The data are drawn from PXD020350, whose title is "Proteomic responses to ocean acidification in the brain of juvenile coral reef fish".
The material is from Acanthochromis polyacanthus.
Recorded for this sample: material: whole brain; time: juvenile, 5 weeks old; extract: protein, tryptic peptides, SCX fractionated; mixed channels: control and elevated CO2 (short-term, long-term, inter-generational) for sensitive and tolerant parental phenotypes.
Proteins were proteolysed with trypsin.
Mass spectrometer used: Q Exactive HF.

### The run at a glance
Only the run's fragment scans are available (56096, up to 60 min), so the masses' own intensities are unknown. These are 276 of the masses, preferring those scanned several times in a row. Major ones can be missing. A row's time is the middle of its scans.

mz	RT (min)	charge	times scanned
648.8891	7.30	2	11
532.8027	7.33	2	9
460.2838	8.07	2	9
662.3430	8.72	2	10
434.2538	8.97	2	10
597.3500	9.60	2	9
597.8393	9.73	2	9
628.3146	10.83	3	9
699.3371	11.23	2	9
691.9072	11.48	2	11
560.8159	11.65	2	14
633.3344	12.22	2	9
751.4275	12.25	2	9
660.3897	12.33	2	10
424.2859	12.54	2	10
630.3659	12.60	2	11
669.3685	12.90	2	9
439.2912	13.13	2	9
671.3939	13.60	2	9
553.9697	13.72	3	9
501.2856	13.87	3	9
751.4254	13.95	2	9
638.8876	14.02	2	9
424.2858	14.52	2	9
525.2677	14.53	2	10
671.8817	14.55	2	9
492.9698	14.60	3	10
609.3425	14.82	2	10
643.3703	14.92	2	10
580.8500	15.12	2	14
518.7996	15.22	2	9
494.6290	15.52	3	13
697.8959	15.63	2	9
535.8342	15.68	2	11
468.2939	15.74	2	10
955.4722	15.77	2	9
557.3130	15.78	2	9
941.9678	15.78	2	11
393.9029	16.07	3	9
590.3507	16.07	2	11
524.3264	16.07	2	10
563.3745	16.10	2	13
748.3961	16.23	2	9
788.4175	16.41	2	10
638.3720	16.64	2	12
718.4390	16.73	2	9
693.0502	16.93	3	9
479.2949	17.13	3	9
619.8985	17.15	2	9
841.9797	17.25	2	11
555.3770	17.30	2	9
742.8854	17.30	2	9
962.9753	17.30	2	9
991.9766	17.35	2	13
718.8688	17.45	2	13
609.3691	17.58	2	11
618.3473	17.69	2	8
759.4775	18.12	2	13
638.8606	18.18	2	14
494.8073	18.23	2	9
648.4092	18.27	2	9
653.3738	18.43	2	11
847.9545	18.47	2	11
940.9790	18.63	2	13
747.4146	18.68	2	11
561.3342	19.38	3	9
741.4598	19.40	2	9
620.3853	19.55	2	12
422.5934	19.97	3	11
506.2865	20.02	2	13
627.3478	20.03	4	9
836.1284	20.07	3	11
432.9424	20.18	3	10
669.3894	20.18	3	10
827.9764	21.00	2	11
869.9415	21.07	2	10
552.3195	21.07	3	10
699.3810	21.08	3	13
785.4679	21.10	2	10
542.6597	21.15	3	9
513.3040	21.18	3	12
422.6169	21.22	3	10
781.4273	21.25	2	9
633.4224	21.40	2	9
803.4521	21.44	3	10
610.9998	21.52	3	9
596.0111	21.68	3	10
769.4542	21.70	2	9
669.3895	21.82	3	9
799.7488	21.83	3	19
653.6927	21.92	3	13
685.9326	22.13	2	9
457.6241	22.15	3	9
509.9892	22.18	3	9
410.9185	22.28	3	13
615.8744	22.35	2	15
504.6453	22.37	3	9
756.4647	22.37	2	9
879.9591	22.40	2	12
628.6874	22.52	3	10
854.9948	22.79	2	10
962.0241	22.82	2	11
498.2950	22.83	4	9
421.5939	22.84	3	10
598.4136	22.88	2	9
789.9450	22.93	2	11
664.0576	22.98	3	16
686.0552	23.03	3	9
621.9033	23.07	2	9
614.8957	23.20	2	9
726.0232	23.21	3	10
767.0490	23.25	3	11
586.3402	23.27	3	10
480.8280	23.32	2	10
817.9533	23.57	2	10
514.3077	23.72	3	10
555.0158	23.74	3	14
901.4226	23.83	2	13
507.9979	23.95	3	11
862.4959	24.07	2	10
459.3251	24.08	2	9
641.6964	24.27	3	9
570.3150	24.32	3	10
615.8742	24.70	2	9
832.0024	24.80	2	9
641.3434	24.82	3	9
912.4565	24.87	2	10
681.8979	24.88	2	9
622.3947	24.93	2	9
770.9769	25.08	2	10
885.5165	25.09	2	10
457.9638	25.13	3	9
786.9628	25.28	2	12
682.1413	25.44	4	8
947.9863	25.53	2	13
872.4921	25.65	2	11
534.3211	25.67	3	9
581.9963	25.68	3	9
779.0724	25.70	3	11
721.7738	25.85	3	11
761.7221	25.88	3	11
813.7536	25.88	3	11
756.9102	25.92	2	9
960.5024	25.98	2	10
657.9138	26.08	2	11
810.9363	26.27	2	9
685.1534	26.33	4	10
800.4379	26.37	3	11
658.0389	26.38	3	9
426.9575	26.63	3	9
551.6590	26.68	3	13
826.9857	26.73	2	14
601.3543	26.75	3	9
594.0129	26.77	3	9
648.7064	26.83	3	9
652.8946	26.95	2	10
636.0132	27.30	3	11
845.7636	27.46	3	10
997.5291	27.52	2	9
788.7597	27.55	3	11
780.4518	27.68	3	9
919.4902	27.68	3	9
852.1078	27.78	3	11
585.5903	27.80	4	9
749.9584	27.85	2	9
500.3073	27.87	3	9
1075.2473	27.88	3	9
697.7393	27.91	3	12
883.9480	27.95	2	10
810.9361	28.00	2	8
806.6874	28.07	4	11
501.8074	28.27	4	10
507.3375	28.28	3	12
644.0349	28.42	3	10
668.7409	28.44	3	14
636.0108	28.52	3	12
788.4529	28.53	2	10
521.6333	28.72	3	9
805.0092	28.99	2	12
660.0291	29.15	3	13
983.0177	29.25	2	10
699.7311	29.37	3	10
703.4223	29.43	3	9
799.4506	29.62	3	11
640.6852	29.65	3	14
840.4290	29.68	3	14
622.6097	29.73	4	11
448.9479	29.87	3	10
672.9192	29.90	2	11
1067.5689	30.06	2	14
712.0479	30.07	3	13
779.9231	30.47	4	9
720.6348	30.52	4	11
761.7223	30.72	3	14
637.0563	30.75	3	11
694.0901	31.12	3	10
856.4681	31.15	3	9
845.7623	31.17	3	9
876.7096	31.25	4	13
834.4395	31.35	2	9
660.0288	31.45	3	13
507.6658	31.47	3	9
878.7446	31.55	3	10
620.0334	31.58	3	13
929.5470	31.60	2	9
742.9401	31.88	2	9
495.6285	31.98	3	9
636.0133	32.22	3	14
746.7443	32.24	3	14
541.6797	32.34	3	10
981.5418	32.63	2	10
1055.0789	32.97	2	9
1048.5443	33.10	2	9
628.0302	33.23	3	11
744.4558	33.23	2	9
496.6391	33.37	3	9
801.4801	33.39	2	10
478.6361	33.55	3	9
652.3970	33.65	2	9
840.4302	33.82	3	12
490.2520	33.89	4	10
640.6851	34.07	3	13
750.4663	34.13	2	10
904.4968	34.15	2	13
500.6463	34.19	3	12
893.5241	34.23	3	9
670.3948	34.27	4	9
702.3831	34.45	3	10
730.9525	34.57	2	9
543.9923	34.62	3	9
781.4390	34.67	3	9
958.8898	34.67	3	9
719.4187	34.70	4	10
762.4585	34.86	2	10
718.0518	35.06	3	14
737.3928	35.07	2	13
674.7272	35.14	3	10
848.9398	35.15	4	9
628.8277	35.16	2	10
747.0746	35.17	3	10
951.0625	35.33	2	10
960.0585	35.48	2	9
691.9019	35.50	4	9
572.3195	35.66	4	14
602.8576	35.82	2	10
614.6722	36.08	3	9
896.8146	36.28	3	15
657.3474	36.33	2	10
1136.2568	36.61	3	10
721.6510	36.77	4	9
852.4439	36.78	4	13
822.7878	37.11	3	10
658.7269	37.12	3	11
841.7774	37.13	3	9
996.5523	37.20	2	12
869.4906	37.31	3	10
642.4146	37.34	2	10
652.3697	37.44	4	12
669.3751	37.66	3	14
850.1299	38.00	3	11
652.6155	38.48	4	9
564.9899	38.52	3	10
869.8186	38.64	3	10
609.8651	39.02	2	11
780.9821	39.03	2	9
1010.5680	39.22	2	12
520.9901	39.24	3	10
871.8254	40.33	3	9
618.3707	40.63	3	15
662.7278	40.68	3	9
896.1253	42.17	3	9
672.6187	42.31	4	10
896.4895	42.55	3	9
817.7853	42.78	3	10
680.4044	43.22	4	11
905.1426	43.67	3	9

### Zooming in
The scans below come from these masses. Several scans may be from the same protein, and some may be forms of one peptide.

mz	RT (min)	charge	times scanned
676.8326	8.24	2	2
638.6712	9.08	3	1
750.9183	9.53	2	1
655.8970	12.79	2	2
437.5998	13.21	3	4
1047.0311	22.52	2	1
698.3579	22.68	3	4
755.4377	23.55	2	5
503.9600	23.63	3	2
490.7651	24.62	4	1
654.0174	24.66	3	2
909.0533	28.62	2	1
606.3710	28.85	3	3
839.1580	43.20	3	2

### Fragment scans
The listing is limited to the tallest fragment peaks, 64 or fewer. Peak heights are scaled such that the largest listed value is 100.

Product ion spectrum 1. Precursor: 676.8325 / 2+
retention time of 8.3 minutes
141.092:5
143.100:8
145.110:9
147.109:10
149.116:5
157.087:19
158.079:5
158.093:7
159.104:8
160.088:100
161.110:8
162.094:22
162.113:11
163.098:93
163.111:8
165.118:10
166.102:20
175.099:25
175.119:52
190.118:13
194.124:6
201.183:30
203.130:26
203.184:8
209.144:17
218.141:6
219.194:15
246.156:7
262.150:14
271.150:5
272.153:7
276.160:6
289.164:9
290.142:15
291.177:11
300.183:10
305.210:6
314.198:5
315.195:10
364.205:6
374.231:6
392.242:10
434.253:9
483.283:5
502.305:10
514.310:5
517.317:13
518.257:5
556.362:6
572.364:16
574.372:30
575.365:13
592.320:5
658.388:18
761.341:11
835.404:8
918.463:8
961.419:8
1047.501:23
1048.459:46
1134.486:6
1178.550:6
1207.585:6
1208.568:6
Peak annotations: 175.119 = y1 | 290.142 = y2 | 518.257 = y4 | 761.341 = y7 | 961.419 = y9 | 392.242 = b1 | 592.320 = b3 | 835.404 = b6 | 1178.550 = b9 | 158.093 = y1-NH3 | 305.210 = intact tag
Best hit: (itraq8)-SAEGGEVEDR (probable)

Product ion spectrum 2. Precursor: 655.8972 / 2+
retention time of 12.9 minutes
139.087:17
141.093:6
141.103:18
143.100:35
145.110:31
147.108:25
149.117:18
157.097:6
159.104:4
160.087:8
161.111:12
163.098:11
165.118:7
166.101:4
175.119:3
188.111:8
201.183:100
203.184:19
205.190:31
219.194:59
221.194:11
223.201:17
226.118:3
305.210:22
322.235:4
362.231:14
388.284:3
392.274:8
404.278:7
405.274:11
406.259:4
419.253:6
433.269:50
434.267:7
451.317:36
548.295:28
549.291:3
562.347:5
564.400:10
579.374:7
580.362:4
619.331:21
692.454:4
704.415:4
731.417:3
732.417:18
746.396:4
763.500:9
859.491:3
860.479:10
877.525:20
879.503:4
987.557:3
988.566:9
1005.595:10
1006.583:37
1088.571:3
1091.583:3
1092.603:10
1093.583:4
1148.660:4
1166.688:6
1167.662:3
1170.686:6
Peak annotations: 451.317 = y1 | 579.374 = y2 | 692.454 = y3 | 763.500 = y4 | 362.231 = b1 | 433.269 = b2 | 548.295 = b3 | 619.331 = b4 | 732.417 = b5 | 860.479 = b6 | 562.347 = y2-NH3 | 405.274 = a2 | 305.210 = intact tag
Best hit: (itraq8)-GADAIQK(itraq8) (confident)

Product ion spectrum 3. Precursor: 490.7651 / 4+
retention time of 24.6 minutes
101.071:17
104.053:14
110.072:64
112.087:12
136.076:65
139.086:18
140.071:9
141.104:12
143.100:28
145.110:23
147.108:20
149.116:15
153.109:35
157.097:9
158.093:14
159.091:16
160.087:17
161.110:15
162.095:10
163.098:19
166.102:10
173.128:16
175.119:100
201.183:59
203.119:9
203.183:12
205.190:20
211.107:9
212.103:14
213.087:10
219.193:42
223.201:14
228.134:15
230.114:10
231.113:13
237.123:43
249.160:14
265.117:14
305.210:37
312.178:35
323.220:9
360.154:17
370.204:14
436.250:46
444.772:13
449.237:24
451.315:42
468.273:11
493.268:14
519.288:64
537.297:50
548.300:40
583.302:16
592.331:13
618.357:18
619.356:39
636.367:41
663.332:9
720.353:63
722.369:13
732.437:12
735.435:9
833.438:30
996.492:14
Peak annotations: 175.119 = y1 | 312.178 = y2 | 449.237 = y3 | 548.300 = y4 | 663.332 = y5 | 720.353 = y6 | 833.438 = y7 | 996.492 = y8 | 436.250 = b1 | 537.297 = b2 | 636.367 = b3 | 735.435 = b4 | 158.093 = y1-NH3 | 519.288 = b2-H2O | 618.357 = b3-H2O | 212.103 = internal QT-H2O | 228.134 = internal VQ | 230.114 = internal QT | 237.123 = internal TY-CO | 265.117 = internal TY | 101.071 = immonium Q | 104.053 = immonium M | 110.072 = immonium H | 112.087 = immonium R-NH3 | 136.076 = immonium Y | 305.210 = intact tag
Best hit: (itraq8)-MTVVQTYIGDVHHR (confident)

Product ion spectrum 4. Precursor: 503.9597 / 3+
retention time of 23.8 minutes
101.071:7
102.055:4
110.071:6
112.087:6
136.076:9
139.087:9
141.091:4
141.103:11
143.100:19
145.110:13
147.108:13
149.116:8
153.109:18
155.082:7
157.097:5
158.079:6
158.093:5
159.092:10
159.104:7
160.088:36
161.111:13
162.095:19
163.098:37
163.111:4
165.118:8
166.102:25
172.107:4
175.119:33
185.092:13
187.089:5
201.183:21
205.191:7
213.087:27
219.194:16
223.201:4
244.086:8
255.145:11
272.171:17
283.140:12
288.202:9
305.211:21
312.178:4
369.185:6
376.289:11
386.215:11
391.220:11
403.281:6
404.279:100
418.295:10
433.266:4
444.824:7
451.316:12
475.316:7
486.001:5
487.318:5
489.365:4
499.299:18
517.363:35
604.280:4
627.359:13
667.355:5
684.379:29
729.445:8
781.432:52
Peak annotations: 175.119 = y1 | 272.171 = y2 | 386.215 = y3 | 499.299 = y4 | 627.359 = y5 | 684.379 = y6 | 781.432 = y7 | 391.220 = y7²⁺ | 404.279 = b1 | 517.363 = b2 | 729.445 = b4 | 158.093 = y1-NH3 | 255.145 = y2-NH3 | 369.185 = y3-NH3 | 667.355 = y6-NH3 | 376.289 = a1 | 489.365 = a2 | 155.082 = internal PG | 185.092 = internal PD-CO | 213.087 = internal PD | 283.140 = internal PGQ | 101.071 = immonium Q | 112.087 = immonium R-NH3 | 305.211 = intact tag
Best hit: (itraq8)-VIPDPGQINPR (confident)

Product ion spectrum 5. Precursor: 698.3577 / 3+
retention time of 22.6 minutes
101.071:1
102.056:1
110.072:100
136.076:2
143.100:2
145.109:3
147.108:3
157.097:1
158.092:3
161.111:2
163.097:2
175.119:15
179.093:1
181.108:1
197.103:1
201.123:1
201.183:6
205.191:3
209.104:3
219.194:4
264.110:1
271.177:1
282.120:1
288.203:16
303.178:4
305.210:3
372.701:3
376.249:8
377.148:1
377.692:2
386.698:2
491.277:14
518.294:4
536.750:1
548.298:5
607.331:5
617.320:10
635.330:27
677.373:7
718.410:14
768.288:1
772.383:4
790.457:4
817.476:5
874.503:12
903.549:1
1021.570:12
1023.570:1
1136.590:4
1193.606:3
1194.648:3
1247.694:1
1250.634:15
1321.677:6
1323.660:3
Peak annotations: 175.119 = y1 | 288.203 = y2 | 518.294 = y4 | 718.410 = y6 | 817.476 = y7 | 874.503 = y8 | 1021.570 = y9 | 1136.590 = y10 | 1193.606 = y11 | 1250.634 = y12 | 1321.677 = y13 | 376.249 = b1 | 491.277 = b2 | 548.298 = b3 | 635.330 = b4 | 772.383 = b5 | 386.698 = b5²⁺ | 536.750 = b9²⁺ | 158.092 = y1-NH3 | 271.177 = y2-NH3 | 617.320 = b4-H2O | 377.692 = b5-H2O²⁺ | 607.331 = a4 | 157.097 = internal GV | 181.108 = internal HA-CO | 201.123 = internal VT | 209.104 = internal HA | 264.110 = internal GSH-H2O | 282.120 = internal GSH | 377.148 = internal GGDF | 102.056 = immonium E | 110.072 = immonium H | 305.210 = intact tag
Best hit: (itraq8)-ADGSHAGGDFGVTVTELR (confident)

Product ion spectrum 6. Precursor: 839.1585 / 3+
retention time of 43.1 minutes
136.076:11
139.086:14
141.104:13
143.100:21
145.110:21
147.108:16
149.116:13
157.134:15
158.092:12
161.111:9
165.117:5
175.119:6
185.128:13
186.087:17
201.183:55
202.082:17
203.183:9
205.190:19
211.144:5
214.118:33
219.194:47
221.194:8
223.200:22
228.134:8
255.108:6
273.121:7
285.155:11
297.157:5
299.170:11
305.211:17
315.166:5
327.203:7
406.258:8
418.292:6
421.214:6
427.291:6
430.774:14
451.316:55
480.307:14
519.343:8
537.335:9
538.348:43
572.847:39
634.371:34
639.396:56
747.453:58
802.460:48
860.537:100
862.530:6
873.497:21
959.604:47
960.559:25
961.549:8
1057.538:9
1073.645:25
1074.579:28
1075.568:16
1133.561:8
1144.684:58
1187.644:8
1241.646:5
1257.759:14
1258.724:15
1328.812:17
Peak annotations: 451.316 = y1 | 538.348 = y2 | 639.396 = y3 | 802.460 = y4 | 873.497 = y5 | 1074.579 = y7 | 1187.644 = y8 | 406.258 = b1 | 519.343 = b2 | 634.371 = b3 | 747.453 = b4 | 860.537 = b5 | 959.604 = b6 | 1073.645 = b7 | 1144.684 = b8 | 1257.759 = b9 | 1328.812 = b10 | 1057.538 = y7-NH3 | 157.134 = internal AI-CO | 158.092 = internal NA-CO | 185.128 = internal AI | 186.087 = internal NA | 202.082 = internal NS | 214.118 = internal VN | 228.134 = internal IN | 255.108 = internal NSA-H2O | 273.121 = internal NSA | 285.155 = internal VNA | 297.157 = internal INS-H2O | 299.170 = internal NAI | 315.166 = internal INS | 327.203 = internal LVN | 136.076 = immonium Y | 305.211 = intact tag
Best hit: (itraq8)-TLDLLVNAIAINSAYTSK(itraq8) (confident)

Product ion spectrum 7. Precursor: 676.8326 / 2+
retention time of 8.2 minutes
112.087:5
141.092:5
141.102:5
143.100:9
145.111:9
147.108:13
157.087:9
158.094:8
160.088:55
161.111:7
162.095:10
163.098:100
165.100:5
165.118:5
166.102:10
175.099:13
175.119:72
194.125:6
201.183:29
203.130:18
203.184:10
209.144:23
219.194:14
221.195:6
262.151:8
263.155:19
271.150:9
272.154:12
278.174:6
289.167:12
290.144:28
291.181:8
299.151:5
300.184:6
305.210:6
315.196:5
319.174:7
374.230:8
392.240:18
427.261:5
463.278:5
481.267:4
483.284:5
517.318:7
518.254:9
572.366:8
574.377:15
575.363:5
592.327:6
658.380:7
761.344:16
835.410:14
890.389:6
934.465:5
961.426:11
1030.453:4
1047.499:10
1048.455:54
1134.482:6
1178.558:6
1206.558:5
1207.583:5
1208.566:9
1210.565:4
The same precursor as scan 1 and at about the same time. Recurring here: that scan's b3, b6, b9, y1, y2, y4, y7 and y9.
Peak annotations: 175.119 = y1 | 290.144 = y2 | 518.254 = y4 | 761.344 = y7 | 890.389 = y8 | 961.426 = y9 | 392.240 = b1 | 463.278 = b2 | 592.327 = b3 | 835.410 = b6 | 934.465 = b7 | 1178.558 = b9 | 158.094 = y1-NH3 | 112.087 = immonium R-NH3 | 305.210 = intact tag
Best hit: (itraq8)-SAEGGEVEDR (confident)

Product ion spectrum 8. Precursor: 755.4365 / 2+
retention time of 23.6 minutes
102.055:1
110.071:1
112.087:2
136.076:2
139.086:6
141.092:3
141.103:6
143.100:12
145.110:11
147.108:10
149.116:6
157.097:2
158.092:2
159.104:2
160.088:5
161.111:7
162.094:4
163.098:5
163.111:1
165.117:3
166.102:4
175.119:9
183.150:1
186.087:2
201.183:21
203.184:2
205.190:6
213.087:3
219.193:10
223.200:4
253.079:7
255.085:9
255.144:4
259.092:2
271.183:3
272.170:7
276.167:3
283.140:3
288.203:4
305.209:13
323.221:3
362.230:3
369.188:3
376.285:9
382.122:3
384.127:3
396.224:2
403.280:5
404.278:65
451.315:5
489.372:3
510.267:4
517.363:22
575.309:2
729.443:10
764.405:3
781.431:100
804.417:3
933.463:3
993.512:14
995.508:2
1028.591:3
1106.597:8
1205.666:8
The same neutral mass as scan 4, in a different charge state and at about the same time. Recurring here: that scan's b1, b2, b4, y1, y2 and y7.
Peak annotations: 175.119 = y1 | 272.170 = y2 | 781.431 = y7 | 993.512 = y9 | 1106.597 = y10 | 404.278 = b1 | 517.363 = b2 | 729.443 = b4 | 158.092 = y1-NH3 | 255.144 = y2-NH3 | 369.188 = y3-NH3 | 764.405 = y7-NH3 | 376.285 = a1 | 489.372 = a2 | 186.087 = internal GQ | 213.087 = internal PD | 283.140 = internal PGQ | 396.224 = internal PGQI | 510.267 = internal PGQIN | 112.087 = immonium R-NH3
Best hit: (itraq8)-VIPDPGQINPR (confident)

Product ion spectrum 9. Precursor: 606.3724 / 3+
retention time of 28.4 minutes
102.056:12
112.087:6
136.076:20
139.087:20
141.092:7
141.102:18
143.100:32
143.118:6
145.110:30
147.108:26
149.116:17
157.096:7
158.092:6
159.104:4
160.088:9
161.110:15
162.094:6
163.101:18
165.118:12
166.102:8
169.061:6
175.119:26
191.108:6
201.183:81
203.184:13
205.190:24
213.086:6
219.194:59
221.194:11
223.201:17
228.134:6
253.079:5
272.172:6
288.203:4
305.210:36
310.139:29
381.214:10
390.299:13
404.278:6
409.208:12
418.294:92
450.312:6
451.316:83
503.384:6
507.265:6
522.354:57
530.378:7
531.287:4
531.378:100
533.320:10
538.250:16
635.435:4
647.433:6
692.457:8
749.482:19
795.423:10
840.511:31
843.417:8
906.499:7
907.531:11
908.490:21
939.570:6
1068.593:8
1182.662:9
Peak annotations: 451.316 = y1 | 522.354 = y2 | 635.435 = y3 | 692.457 = y4 | 749.482 = y5 | 418.294 = b1 | 531.378 = b2 | 840.511 = b5 | 939.570 = b6 | 1182.662 = b9 | 390.299 = a1 | 503.384 = a2 | 228.134 = internal GGL | 310.139 = internal PPD | 409.208 = internal PPDV | 538.250 = internal PPDVE | 102.056 = immonium E | 305.210 = intact tag
Best hit: (itraq8)-ILPPDVEGGLAK(itraq8) (confident)

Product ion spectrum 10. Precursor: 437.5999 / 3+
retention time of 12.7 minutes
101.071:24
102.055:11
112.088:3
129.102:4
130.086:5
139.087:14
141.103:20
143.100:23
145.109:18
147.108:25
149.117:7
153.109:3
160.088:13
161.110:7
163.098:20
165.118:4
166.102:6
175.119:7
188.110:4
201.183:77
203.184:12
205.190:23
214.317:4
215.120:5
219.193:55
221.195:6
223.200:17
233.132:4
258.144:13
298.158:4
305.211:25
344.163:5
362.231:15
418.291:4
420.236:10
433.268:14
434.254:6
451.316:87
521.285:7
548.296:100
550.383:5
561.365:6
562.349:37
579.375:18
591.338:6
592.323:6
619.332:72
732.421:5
The same neutral mass as scan 2, in a different charge state and at about the same time. The peaks in common include scan 2's b1, b2, b3, b4, b5, y1 and y2.
Peak annotations: 451.316 = y1 | 579.375 = y2 | 362.231 = b1 | 433.268 = b2 | 548.296 = b3 | 619.332 = b4 | 732.421 = b5 | 561.365 = y2-H2O | 562.349 = y2-NH3 | 591.338 = a4 | 101.071 = immonium Q | 305.211 = intact tag
Best hit: (itraq8)-GADAIQK(itraq8) (confident)

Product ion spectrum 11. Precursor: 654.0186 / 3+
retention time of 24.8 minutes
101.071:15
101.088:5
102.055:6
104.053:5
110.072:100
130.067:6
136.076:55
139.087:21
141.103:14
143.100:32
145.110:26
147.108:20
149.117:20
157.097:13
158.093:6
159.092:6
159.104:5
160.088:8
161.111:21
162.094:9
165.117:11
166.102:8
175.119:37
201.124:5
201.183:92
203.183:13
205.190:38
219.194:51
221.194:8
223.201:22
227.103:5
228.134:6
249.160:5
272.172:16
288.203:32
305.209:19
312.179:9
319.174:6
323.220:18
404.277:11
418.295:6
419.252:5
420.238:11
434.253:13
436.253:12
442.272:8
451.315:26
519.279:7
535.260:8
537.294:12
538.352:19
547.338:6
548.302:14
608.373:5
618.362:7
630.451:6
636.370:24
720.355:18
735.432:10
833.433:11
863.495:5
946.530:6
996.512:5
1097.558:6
The same neutral mass as scan 3, in a different charge state and at about the same time. Shared peaks include that scan's b3, b4, y1, y2, y4, y6, y7 and y8.
Peak annotations: 175.119 = y1 | 312.179 = y2 | 548.302 = y4 | 720.355 = y6 | 833.433 = y7 | 996.512 = y8 | 1097.558 = y9 | 436.253 = b1 | 537.294 = b2 | 636.370 = b3 | 735.432 = b4 | 863.495 = b5 | 158.093 = y1-NH3 | 618.362 = b3-H2O | 946.530 = b6-H2O | 608.373 = a3 | 101.071 = immonium Q | 104.053 = immonium M | 110.072 = immonium H | 136.076 = immonium Y
Best hit: (itraq8)-MTVVQTYIGDVHHR (confident)

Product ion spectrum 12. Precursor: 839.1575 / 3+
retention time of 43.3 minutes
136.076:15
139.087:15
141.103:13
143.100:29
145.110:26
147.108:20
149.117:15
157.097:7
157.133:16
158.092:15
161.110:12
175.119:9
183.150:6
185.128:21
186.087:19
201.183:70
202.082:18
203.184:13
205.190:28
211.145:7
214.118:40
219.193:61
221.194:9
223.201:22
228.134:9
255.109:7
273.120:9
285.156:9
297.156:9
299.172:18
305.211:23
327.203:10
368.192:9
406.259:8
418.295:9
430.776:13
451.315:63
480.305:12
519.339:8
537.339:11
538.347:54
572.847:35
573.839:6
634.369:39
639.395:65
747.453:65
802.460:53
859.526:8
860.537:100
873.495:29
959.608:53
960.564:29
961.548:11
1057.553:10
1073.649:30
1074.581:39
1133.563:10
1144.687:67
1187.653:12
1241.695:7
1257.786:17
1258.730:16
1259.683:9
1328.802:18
Same precursor as scan 6 and at about the same time. The peaks in common include scan 6's b10, y1, y2, y3, y4, y5, y7 and y8.
Peak annotations: 451.315 = y1 | 538.347 = y2 | 639.395 = y3 | 802.460 = y4 | 873.495 = y5 | 1074.581 = y7 | 1187.653 = y8 | 406.259 = b1 | 519.339 = b2 | 634.369 = b3 | 747.453 = b4 | 860.537 = b5 | 959.608 = b6 | 1073.649 = b7 | 1144.687 = b8 | 1328.802 = b10 | 1057.553 = y7-NH3 | 157.133 = internal AI-CO | 158.092 = internal NA-CO | 185.128 = internal AI | 186.087 = internal NA | 202.082 = internal NS | 214.118 = internal VN | 228.134 = internal IN | 255.109 = internal NSA-H2O | 273.120 = internal NSA | 285.156 = internal VNA | 299.172 = internal NAI | 327.203 = internal LVN | 136.076 = immonium Y | 305.211 = intact tag
Best hit: (itraq8)-TLDLLVNAIAINSAYTSK(itraq8) (confident)

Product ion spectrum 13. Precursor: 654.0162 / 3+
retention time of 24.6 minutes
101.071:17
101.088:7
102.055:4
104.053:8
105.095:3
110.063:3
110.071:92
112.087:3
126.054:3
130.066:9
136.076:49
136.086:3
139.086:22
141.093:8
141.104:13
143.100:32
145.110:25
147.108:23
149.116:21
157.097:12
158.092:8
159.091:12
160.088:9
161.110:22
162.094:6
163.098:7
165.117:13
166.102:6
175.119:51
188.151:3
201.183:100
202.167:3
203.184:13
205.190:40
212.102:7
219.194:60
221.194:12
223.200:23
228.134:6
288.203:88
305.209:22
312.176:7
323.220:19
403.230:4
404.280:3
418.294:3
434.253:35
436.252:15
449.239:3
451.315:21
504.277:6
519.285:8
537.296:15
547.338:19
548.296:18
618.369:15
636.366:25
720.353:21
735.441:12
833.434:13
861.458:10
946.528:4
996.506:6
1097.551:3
The same neutral mass as scan 3, in a different charge state and at about the same time. The peaks in common include that scan's b4, y1, y2, y3, y4, y6, y7 and y8.
Peak annotations: 175.119 = y1 | 312.176 = y2 | 449.239 = y3 | 548.296 = y4 | 720.353 = y6 | 833.434 = y7 | 996.506 = y8 | 1097.551 = y9 | 436.252 = b1 | 537.296 = b2 | 636.366 = b3 | 735.441 = b4 | 158.092 = y1-NH3 | 519.285 = b2-H2O | 618.369 = b3-H2O | 946.528 = b6-H2O | 101.071 = immonium Q | 104.053 = immonium M | 110.071 = immonium H | 112.087 = immonium R-NH3 | 136.076 = immonium Y
Best hit: (itraq8)-MTVVQTYIGDVHHR (confident)

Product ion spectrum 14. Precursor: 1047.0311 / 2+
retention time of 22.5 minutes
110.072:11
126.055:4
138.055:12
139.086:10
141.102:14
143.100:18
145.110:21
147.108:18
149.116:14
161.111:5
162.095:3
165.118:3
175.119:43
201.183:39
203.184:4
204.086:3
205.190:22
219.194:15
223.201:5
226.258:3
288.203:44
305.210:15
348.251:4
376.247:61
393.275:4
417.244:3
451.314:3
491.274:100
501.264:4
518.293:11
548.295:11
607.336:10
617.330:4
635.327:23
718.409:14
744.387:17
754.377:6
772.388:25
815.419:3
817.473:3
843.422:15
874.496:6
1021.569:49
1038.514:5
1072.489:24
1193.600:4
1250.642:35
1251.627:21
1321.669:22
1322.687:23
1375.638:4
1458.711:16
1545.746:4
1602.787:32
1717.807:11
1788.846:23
The same neutral mass as scan 5, at another charge and at about the same time. The peaks in common include that scan's y4, y6, y7, y8, y9, y11, y12 and y13.
Peak annotations: 175.119 = y1 | 288.203 = y2 | 417.244 = y3 | 518.293 = y4 | 718.409 = y6 | 817.473 = y7 | 874.496 = y8 | 1021.569 = y9 | 1193.600 = y11 | 1250.642 = y12 | 1321.669 = y13 | 1458.711 = y14 | 1545.746 = y15 | 1602.787 = y16 | 1717.807 = y17 | 376.247 = b1 | 491.274 = b2 | 548.295 = b3 | 635.327 = b4 | 772.388 = b5 | 843.422 = b6 | 1072.489 = b9 | 1375.638 = b12 | 501.264 = y4-NH3 | 754.377 = b5-H2O | 348.251 = a1 | 607.336 = a4 | 744.387 = a5 | 1038.514 = p-NH3²⁺ | 110.072 = immonium H | 305.210 = intact tag
Best hit: (itraq8)-ADGSHAGGDFGVTVTELR (confident)

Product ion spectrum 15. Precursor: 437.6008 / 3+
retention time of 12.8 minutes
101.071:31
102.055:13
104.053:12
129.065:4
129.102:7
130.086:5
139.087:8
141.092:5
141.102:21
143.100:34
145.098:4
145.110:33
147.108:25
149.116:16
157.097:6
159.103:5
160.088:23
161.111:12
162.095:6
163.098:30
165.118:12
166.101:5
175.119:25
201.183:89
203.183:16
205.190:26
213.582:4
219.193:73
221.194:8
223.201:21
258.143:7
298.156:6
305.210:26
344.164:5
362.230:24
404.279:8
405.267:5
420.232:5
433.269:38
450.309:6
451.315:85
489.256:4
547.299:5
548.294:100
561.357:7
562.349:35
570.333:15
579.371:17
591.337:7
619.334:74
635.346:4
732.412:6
The same neutral mass as scan 2, at another charge and at about the same time. Shared peaks include scan 2's b1, b2, b3, b4, b5, y1 and y2.
Peak annotations: 451.315 = y1 | 579.371 = y2 | 362.230 = b1 | 433.269 = b2 | 548.294 = b3 | 619.334 = b4 | 732.412 = b5 | 562.349 = y2-NH3 | 405.267 = a2 | 591.337 = a4 | 101.071 = immonium Q | 305.210 = intact tag
Best hit: (itraq8)-GADAIQK(itraq8) (confident)

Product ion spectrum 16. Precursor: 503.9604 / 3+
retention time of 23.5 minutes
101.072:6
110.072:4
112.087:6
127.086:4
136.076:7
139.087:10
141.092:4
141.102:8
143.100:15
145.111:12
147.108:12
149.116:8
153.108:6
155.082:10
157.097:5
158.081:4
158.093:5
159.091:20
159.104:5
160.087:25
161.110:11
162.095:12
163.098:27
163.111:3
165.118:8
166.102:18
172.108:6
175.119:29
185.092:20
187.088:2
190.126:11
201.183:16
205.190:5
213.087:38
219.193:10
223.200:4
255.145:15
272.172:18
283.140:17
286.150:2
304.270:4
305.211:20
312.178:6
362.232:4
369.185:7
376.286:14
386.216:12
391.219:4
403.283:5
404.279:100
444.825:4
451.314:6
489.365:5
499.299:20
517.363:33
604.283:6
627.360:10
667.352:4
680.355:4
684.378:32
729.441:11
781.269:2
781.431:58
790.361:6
The same neutral mass as scan 8, in a different charge state and at about the same time. Recurring here: that scan's b1, b2, b4, y1, y2 and y7.
Peak annotations: 175.119 = y1 | 272.172 = y2 | 386.216 = y3 | 499.299 = y4 | 627.360 = y5 | 684.378 = y6 | 781.431 = y7 | 391.219 = y7²⁺ | 404.279 = b1 | 517.363 = b2 | 729.441 = b4 | 158.093 = y1-NH3 | 255.145 = y2-NH3 | 369.185 = y3-NH3 | 667.352 = y6-NH3 | 376.286 = a1 | 489.365 = a2 | 127.086 = internal PG-CO | 155.082 = internal PG | 185.092 = internal PD-CO | 213.087 = internal PD | 283.140 = internal PGQ | 101.072 = immonium Q | 112.087 = immonium R-NH3 | 305.211 = intact tag
Best hit: (itraq8)-VIPDPGQINPR (confident)

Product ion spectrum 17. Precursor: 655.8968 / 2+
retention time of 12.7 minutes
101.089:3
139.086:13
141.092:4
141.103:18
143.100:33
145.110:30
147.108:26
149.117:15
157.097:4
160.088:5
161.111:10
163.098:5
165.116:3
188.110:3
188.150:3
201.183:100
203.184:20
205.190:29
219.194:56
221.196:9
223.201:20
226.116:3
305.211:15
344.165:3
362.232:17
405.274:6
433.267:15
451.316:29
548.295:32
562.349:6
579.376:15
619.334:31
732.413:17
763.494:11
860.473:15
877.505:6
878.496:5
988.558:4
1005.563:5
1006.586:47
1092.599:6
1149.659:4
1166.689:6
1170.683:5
The same precursor as scan 2 and at about the same time. The peaks in common include that scan's b2, b3, b4, b5, b6, y1, y2 and y4.
Peak annotations: 451.316 = y1 | 579.376 = y2 | 763.494 = y4 | 362.232 = b1 | 433.267 = b2 | 548.295 = b3 | 619.334 = b4 | 732.413 = b5 | 860.473 = b6 | 562.349 = y2-NH3 | 405.274 = a2 | 305.211 = intact tag
Best hit: (itraq8)-GADAIQK(itraq8) (confident)

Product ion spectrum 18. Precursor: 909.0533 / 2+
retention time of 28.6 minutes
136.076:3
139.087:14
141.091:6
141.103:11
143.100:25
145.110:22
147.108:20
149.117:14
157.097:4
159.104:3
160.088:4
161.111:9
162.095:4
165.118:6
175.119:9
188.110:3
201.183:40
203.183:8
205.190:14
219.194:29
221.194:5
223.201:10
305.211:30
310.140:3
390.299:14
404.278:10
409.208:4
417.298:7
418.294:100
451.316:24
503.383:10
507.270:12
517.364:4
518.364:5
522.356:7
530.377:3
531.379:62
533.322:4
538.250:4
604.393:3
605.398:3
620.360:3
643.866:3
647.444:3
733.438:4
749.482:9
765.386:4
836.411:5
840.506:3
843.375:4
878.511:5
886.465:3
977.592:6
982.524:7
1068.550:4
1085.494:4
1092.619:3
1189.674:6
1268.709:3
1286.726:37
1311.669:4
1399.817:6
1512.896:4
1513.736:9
The same neutral mass as scan 9, in a different charge state and at about the same time. Shared peaks include scan 9's b1, b2, b5, y1, y2 and y5.
Peak annotations: 451.316 = y1 | 522.356 = y2 | 749.482 = y5 | 878.511 = y6 | 977.592 = y7 | 1092.619 = y8 | 1189.674 = y9 | 1286.726 = y10 | 643.866 = y10²⁺ | 1399.817 = y11 | 418.294 = b1 | 531.379 = b2 | 840.506 = b5 | 1268.709 = y10-H2O | 390.299 = a1 | 503.383 = a2 | 310.140 = internal PPD | 409.208 = internal PPDV | 538.250 = internal PPDVE | 305.211 = intact tag
Best hit: (itraq8)-ILPPDVEGGLAK(itraq8) (confident)

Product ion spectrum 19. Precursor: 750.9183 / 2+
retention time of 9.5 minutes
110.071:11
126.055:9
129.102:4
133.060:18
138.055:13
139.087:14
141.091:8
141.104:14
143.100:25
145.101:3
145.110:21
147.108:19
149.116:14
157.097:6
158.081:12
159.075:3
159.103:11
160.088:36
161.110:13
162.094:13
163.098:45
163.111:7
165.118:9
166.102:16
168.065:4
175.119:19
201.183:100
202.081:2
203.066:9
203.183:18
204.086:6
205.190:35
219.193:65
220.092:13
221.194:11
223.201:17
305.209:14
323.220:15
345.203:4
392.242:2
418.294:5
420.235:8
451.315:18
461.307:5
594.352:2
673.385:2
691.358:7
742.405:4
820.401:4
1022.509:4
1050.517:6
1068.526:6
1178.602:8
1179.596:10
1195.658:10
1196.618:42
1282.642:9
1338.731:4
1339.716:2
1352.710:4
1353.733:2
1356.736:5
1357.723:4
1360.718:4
Peak annotations: 451.315 = y1 | 420.235 = b1 | 691.358 = b3 | 820.401 = b4 | 1050.517 = b6 | 392.242 = a1 | 1022.509 = a6 | 742.405 = p-NH3²⁺ | 305.209 = intact tag
Best hit: (itraq8)-DRDEMVK(itraq8) (probable)

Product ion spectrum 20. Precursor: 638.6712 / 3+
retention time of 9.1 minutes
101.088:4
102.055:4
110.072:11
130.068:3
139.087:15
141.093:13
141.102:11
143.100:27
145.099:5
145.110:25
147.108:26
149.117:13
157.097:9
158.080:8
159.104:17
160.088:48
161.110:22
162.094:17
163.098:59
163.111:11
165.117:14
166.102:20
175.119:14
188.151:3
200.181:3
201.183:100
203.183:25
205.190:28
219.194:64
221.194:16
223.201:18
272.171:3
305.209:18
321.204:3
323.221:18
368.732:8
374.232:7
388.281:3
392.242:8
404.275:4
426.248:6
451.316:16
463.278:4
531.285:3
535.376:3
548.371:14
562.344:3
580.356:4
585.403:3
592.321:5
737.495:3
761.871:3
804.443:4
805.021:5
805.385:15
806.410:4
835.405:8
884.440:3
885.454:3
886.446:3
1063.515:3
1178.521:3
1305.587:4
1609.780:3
Compared with scan 7, the neutral mass is about 561.34 Da heavier. The peaks in common include scan 7's b1, b2, b3 and b6.
Peak annotations: 451.316 = y1 | 580.356 = y2 | 368.732 = y3²⁺ | 426.248 = y4²⁺ | 392.242 = b1 | 463.278 = b2 | 592.321 = b3 | 835.405 = b6 | 1063.515 = b8 | 562.344 = y2-H2O | 102.055 = immonium E | 305.209 = intact tag
Best hit: (itraq8)-SAEGGEVEDREK(itraq8) (probable)

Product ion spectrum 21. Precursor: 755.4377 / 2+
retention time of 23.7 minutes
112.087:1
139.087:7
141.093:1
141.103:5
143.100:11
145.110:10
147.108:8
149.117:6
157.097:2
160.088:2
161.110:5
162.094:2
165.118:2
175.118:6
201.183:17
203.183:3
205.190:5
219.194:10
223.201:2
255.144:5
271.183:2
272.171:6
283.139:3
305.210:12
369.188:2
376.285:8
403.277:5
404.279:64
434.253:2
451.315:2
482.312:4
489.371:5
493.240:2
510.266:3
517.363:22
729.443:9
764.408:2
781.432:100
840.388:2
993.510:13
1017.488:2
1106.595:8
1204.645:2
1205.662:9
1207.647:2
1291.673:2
The same neutral mass as scan 16, in a different charge state and at about the same time. The peaks in common include that scan's b1, b2, b4, y1, y2 and y7.
Peak annotations: 175.118 = y1 | 272.171 = y2 | 781.432 = y7 | 993.510 = y9 | 1106.595 = y10 | 404.279 = b1 | 517.363 = b2 | 729.443 = b4 | 255.144 = y2-NH3 | 369.188 = y3-NH3 | 764.408 = y7-NH3 | 376.285 = a1 | 489.371 = a2 | 283.139 = internal PGQ | 510.266 = internal PGQIN | 112.087 = immonium R-NH3 | 305.210 = intact tag
Best hit: (itraq8)-VIPDPGQINPR (confident)

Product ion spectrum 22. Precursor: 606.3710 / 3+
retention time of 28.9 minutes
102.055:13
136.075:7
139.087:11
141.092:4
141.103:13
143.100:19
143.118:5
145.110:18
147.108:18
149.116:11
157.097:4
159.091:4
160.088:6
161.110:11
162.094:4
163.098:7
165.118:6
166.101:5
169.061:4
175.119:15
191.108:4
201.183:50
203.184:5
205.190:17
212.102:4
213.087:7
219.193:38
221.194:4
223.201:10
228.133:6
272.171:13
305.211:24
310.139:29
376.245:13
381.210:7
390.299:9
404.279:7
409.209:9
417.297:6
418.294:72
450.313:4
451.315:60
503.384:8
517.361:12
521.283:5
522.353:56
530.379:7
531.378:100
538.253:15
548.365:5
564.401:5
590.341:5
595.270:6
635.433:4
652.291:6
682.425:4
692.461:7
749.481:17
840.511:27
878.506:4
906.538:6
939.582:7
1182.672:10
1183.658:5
The same neutral mass as scan 18, in a different charge state and at about the same time. Recurring here: scan 18's b1, b2, b5, y1, y2 and y5.
Peak annotations: 451.315 = y1 | 522.353 = y2 | 635.433 = y3 | 692.461 = y4 | 749.481 = y5 | 418.294 = b1 | 531.378 = b2 | 840.511 = b5 | 939.582 = b6 | 1182.672 = b9 | 390.299 = a1 | 503.384 = a2 | 213.087 = internal PD | 228.133 = internal GGL | 310.139 = internal PPD | 409.209 = internal PPDV | 595.270 = internal PPDVEG | 102.055 = immonium E | 305.211 = intact tag
Best hit: (itraq8)-ILPPDVEGGLAK(itraq8) (confident)

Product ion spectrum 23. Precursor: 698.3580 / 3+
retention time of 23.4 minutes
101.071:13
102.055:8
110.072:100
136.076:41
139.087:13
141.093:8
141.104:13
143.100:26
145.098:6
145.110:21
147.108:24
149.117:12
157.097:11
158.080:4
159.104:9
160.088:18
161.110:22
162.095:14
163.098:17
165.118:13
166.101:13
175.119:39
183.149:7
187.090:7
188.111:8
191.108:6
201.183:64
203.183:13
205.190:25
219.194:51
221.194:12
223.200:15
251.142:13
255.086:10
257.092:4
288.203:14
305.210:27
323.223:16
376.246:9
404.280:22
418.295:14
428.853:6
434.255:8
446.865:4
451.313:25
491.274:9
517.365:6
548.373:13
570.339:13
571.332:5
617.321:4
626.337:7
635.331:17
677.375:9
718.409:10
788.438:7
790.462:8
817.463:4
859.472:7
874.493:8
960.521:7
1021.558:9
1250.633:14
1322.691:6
Same precursor as scan 5. Shared peaks include that scan's b4, y1, y2, y6, y7, y8, y9 and y12.
Peak annotations: 175.119 = y1 | 288.203 = y2 | 718.409 = y6 | 817.463 = y7 | 874.493 = y8 | 1021.558 = y9 | 1250.633 = y12 | 376.246 = b1 | 491.274 = b2 | 635.331 = b4 | 251.142 = y4-NH3²⁺ | 617.321 = b4-H2O | 102.055 = immonium E | 110.072 = immonium H | 305.210 = intact tag
Best hit: (itraq8)-ADGSHAGGDFGVTVTELR (confident)

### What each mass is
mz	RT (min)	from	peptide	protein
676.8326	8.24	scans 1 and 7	(itraq8)-SAEGGEVEDR	Calcium-transporting ATPase (A0A3Q1EGS4)
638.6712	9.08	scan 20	(itraq8)-SAEGGEVEDREK(itraq8)	Calcium-transporting ATPase (A0A3Q1EGS4)
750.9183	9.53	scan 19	(itraq8)-DRDEMVK(itraq8)	Calcium-transporting ATPase (A0A3Q1EGS4)
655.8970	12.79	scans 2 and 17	(itraq8)-GADAIQK(itraq8)	Calcium-transporting ATPase (A0A3Q1EGS4)
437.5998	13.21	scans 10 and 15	(itraq8)-GADAIQK(itraq8)	Calcium-transporting ATPase (A0A3Q1EGS4)
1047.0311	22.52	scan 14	(itraq8)-ADGSHAGGDFGVTVTELR	Calcium-transporting ATPase (A0A3Q1EGS4)
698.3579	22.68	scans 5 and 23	(itraq8)-ADGSHAGGDFGVTVTELR	Calcium-transporting ATPase (A0A3Q1EGS4)
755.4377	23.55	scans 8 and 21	(itraq8)-VIPDPGQINPR	Calcium-transporting ATPase (A0A3Q1EGS4)
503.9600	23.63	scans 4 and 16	(itraq8)-VIPDPGQINPR	Calcium-transporting ATPase (A0A3Q1EGS4)
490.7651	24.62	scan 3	(itraq8)-MTVVQTYIGDVHHR	Calcium-transporting ATPase (A0A3Q1EGS4)
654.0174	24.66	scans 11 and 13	(itraq8)-MTVVQTYIGDVHHR	Calcium-transporting ATPase (A0A3Q1EGS4)
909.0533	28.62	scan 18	(itraq8)-ILPPDVEGGLAK(itraq8)	Calcium-transporting ATPase (A0A3Q1EGS4)
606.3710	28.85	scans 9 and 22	(itraq8)-ILPPDVEGGLAK(itraq8)	Calcium-transporting ATPase (A0A3Q1EGS4)
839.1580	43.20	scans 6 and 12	(itraq8)-TLDLLVNAIAINSAYTSK(itraq8)	Calcium-transporting ATPase (A0A3Q1EGS4)

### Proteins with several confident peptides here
- Scans 1, 2, 3, 4, 5, 6, 7, 8, 9, 10, 11, 12, 13, 14, 15, 16, 17, 18, 19, 20, 21, 22 and 23: 9 peptides of Calcium-transporting ATPase (A0A3Q1EGS4). These scans cover residues 25-42, 49-55, 340-351, 487-541 and 612-618 of its 1226 residues.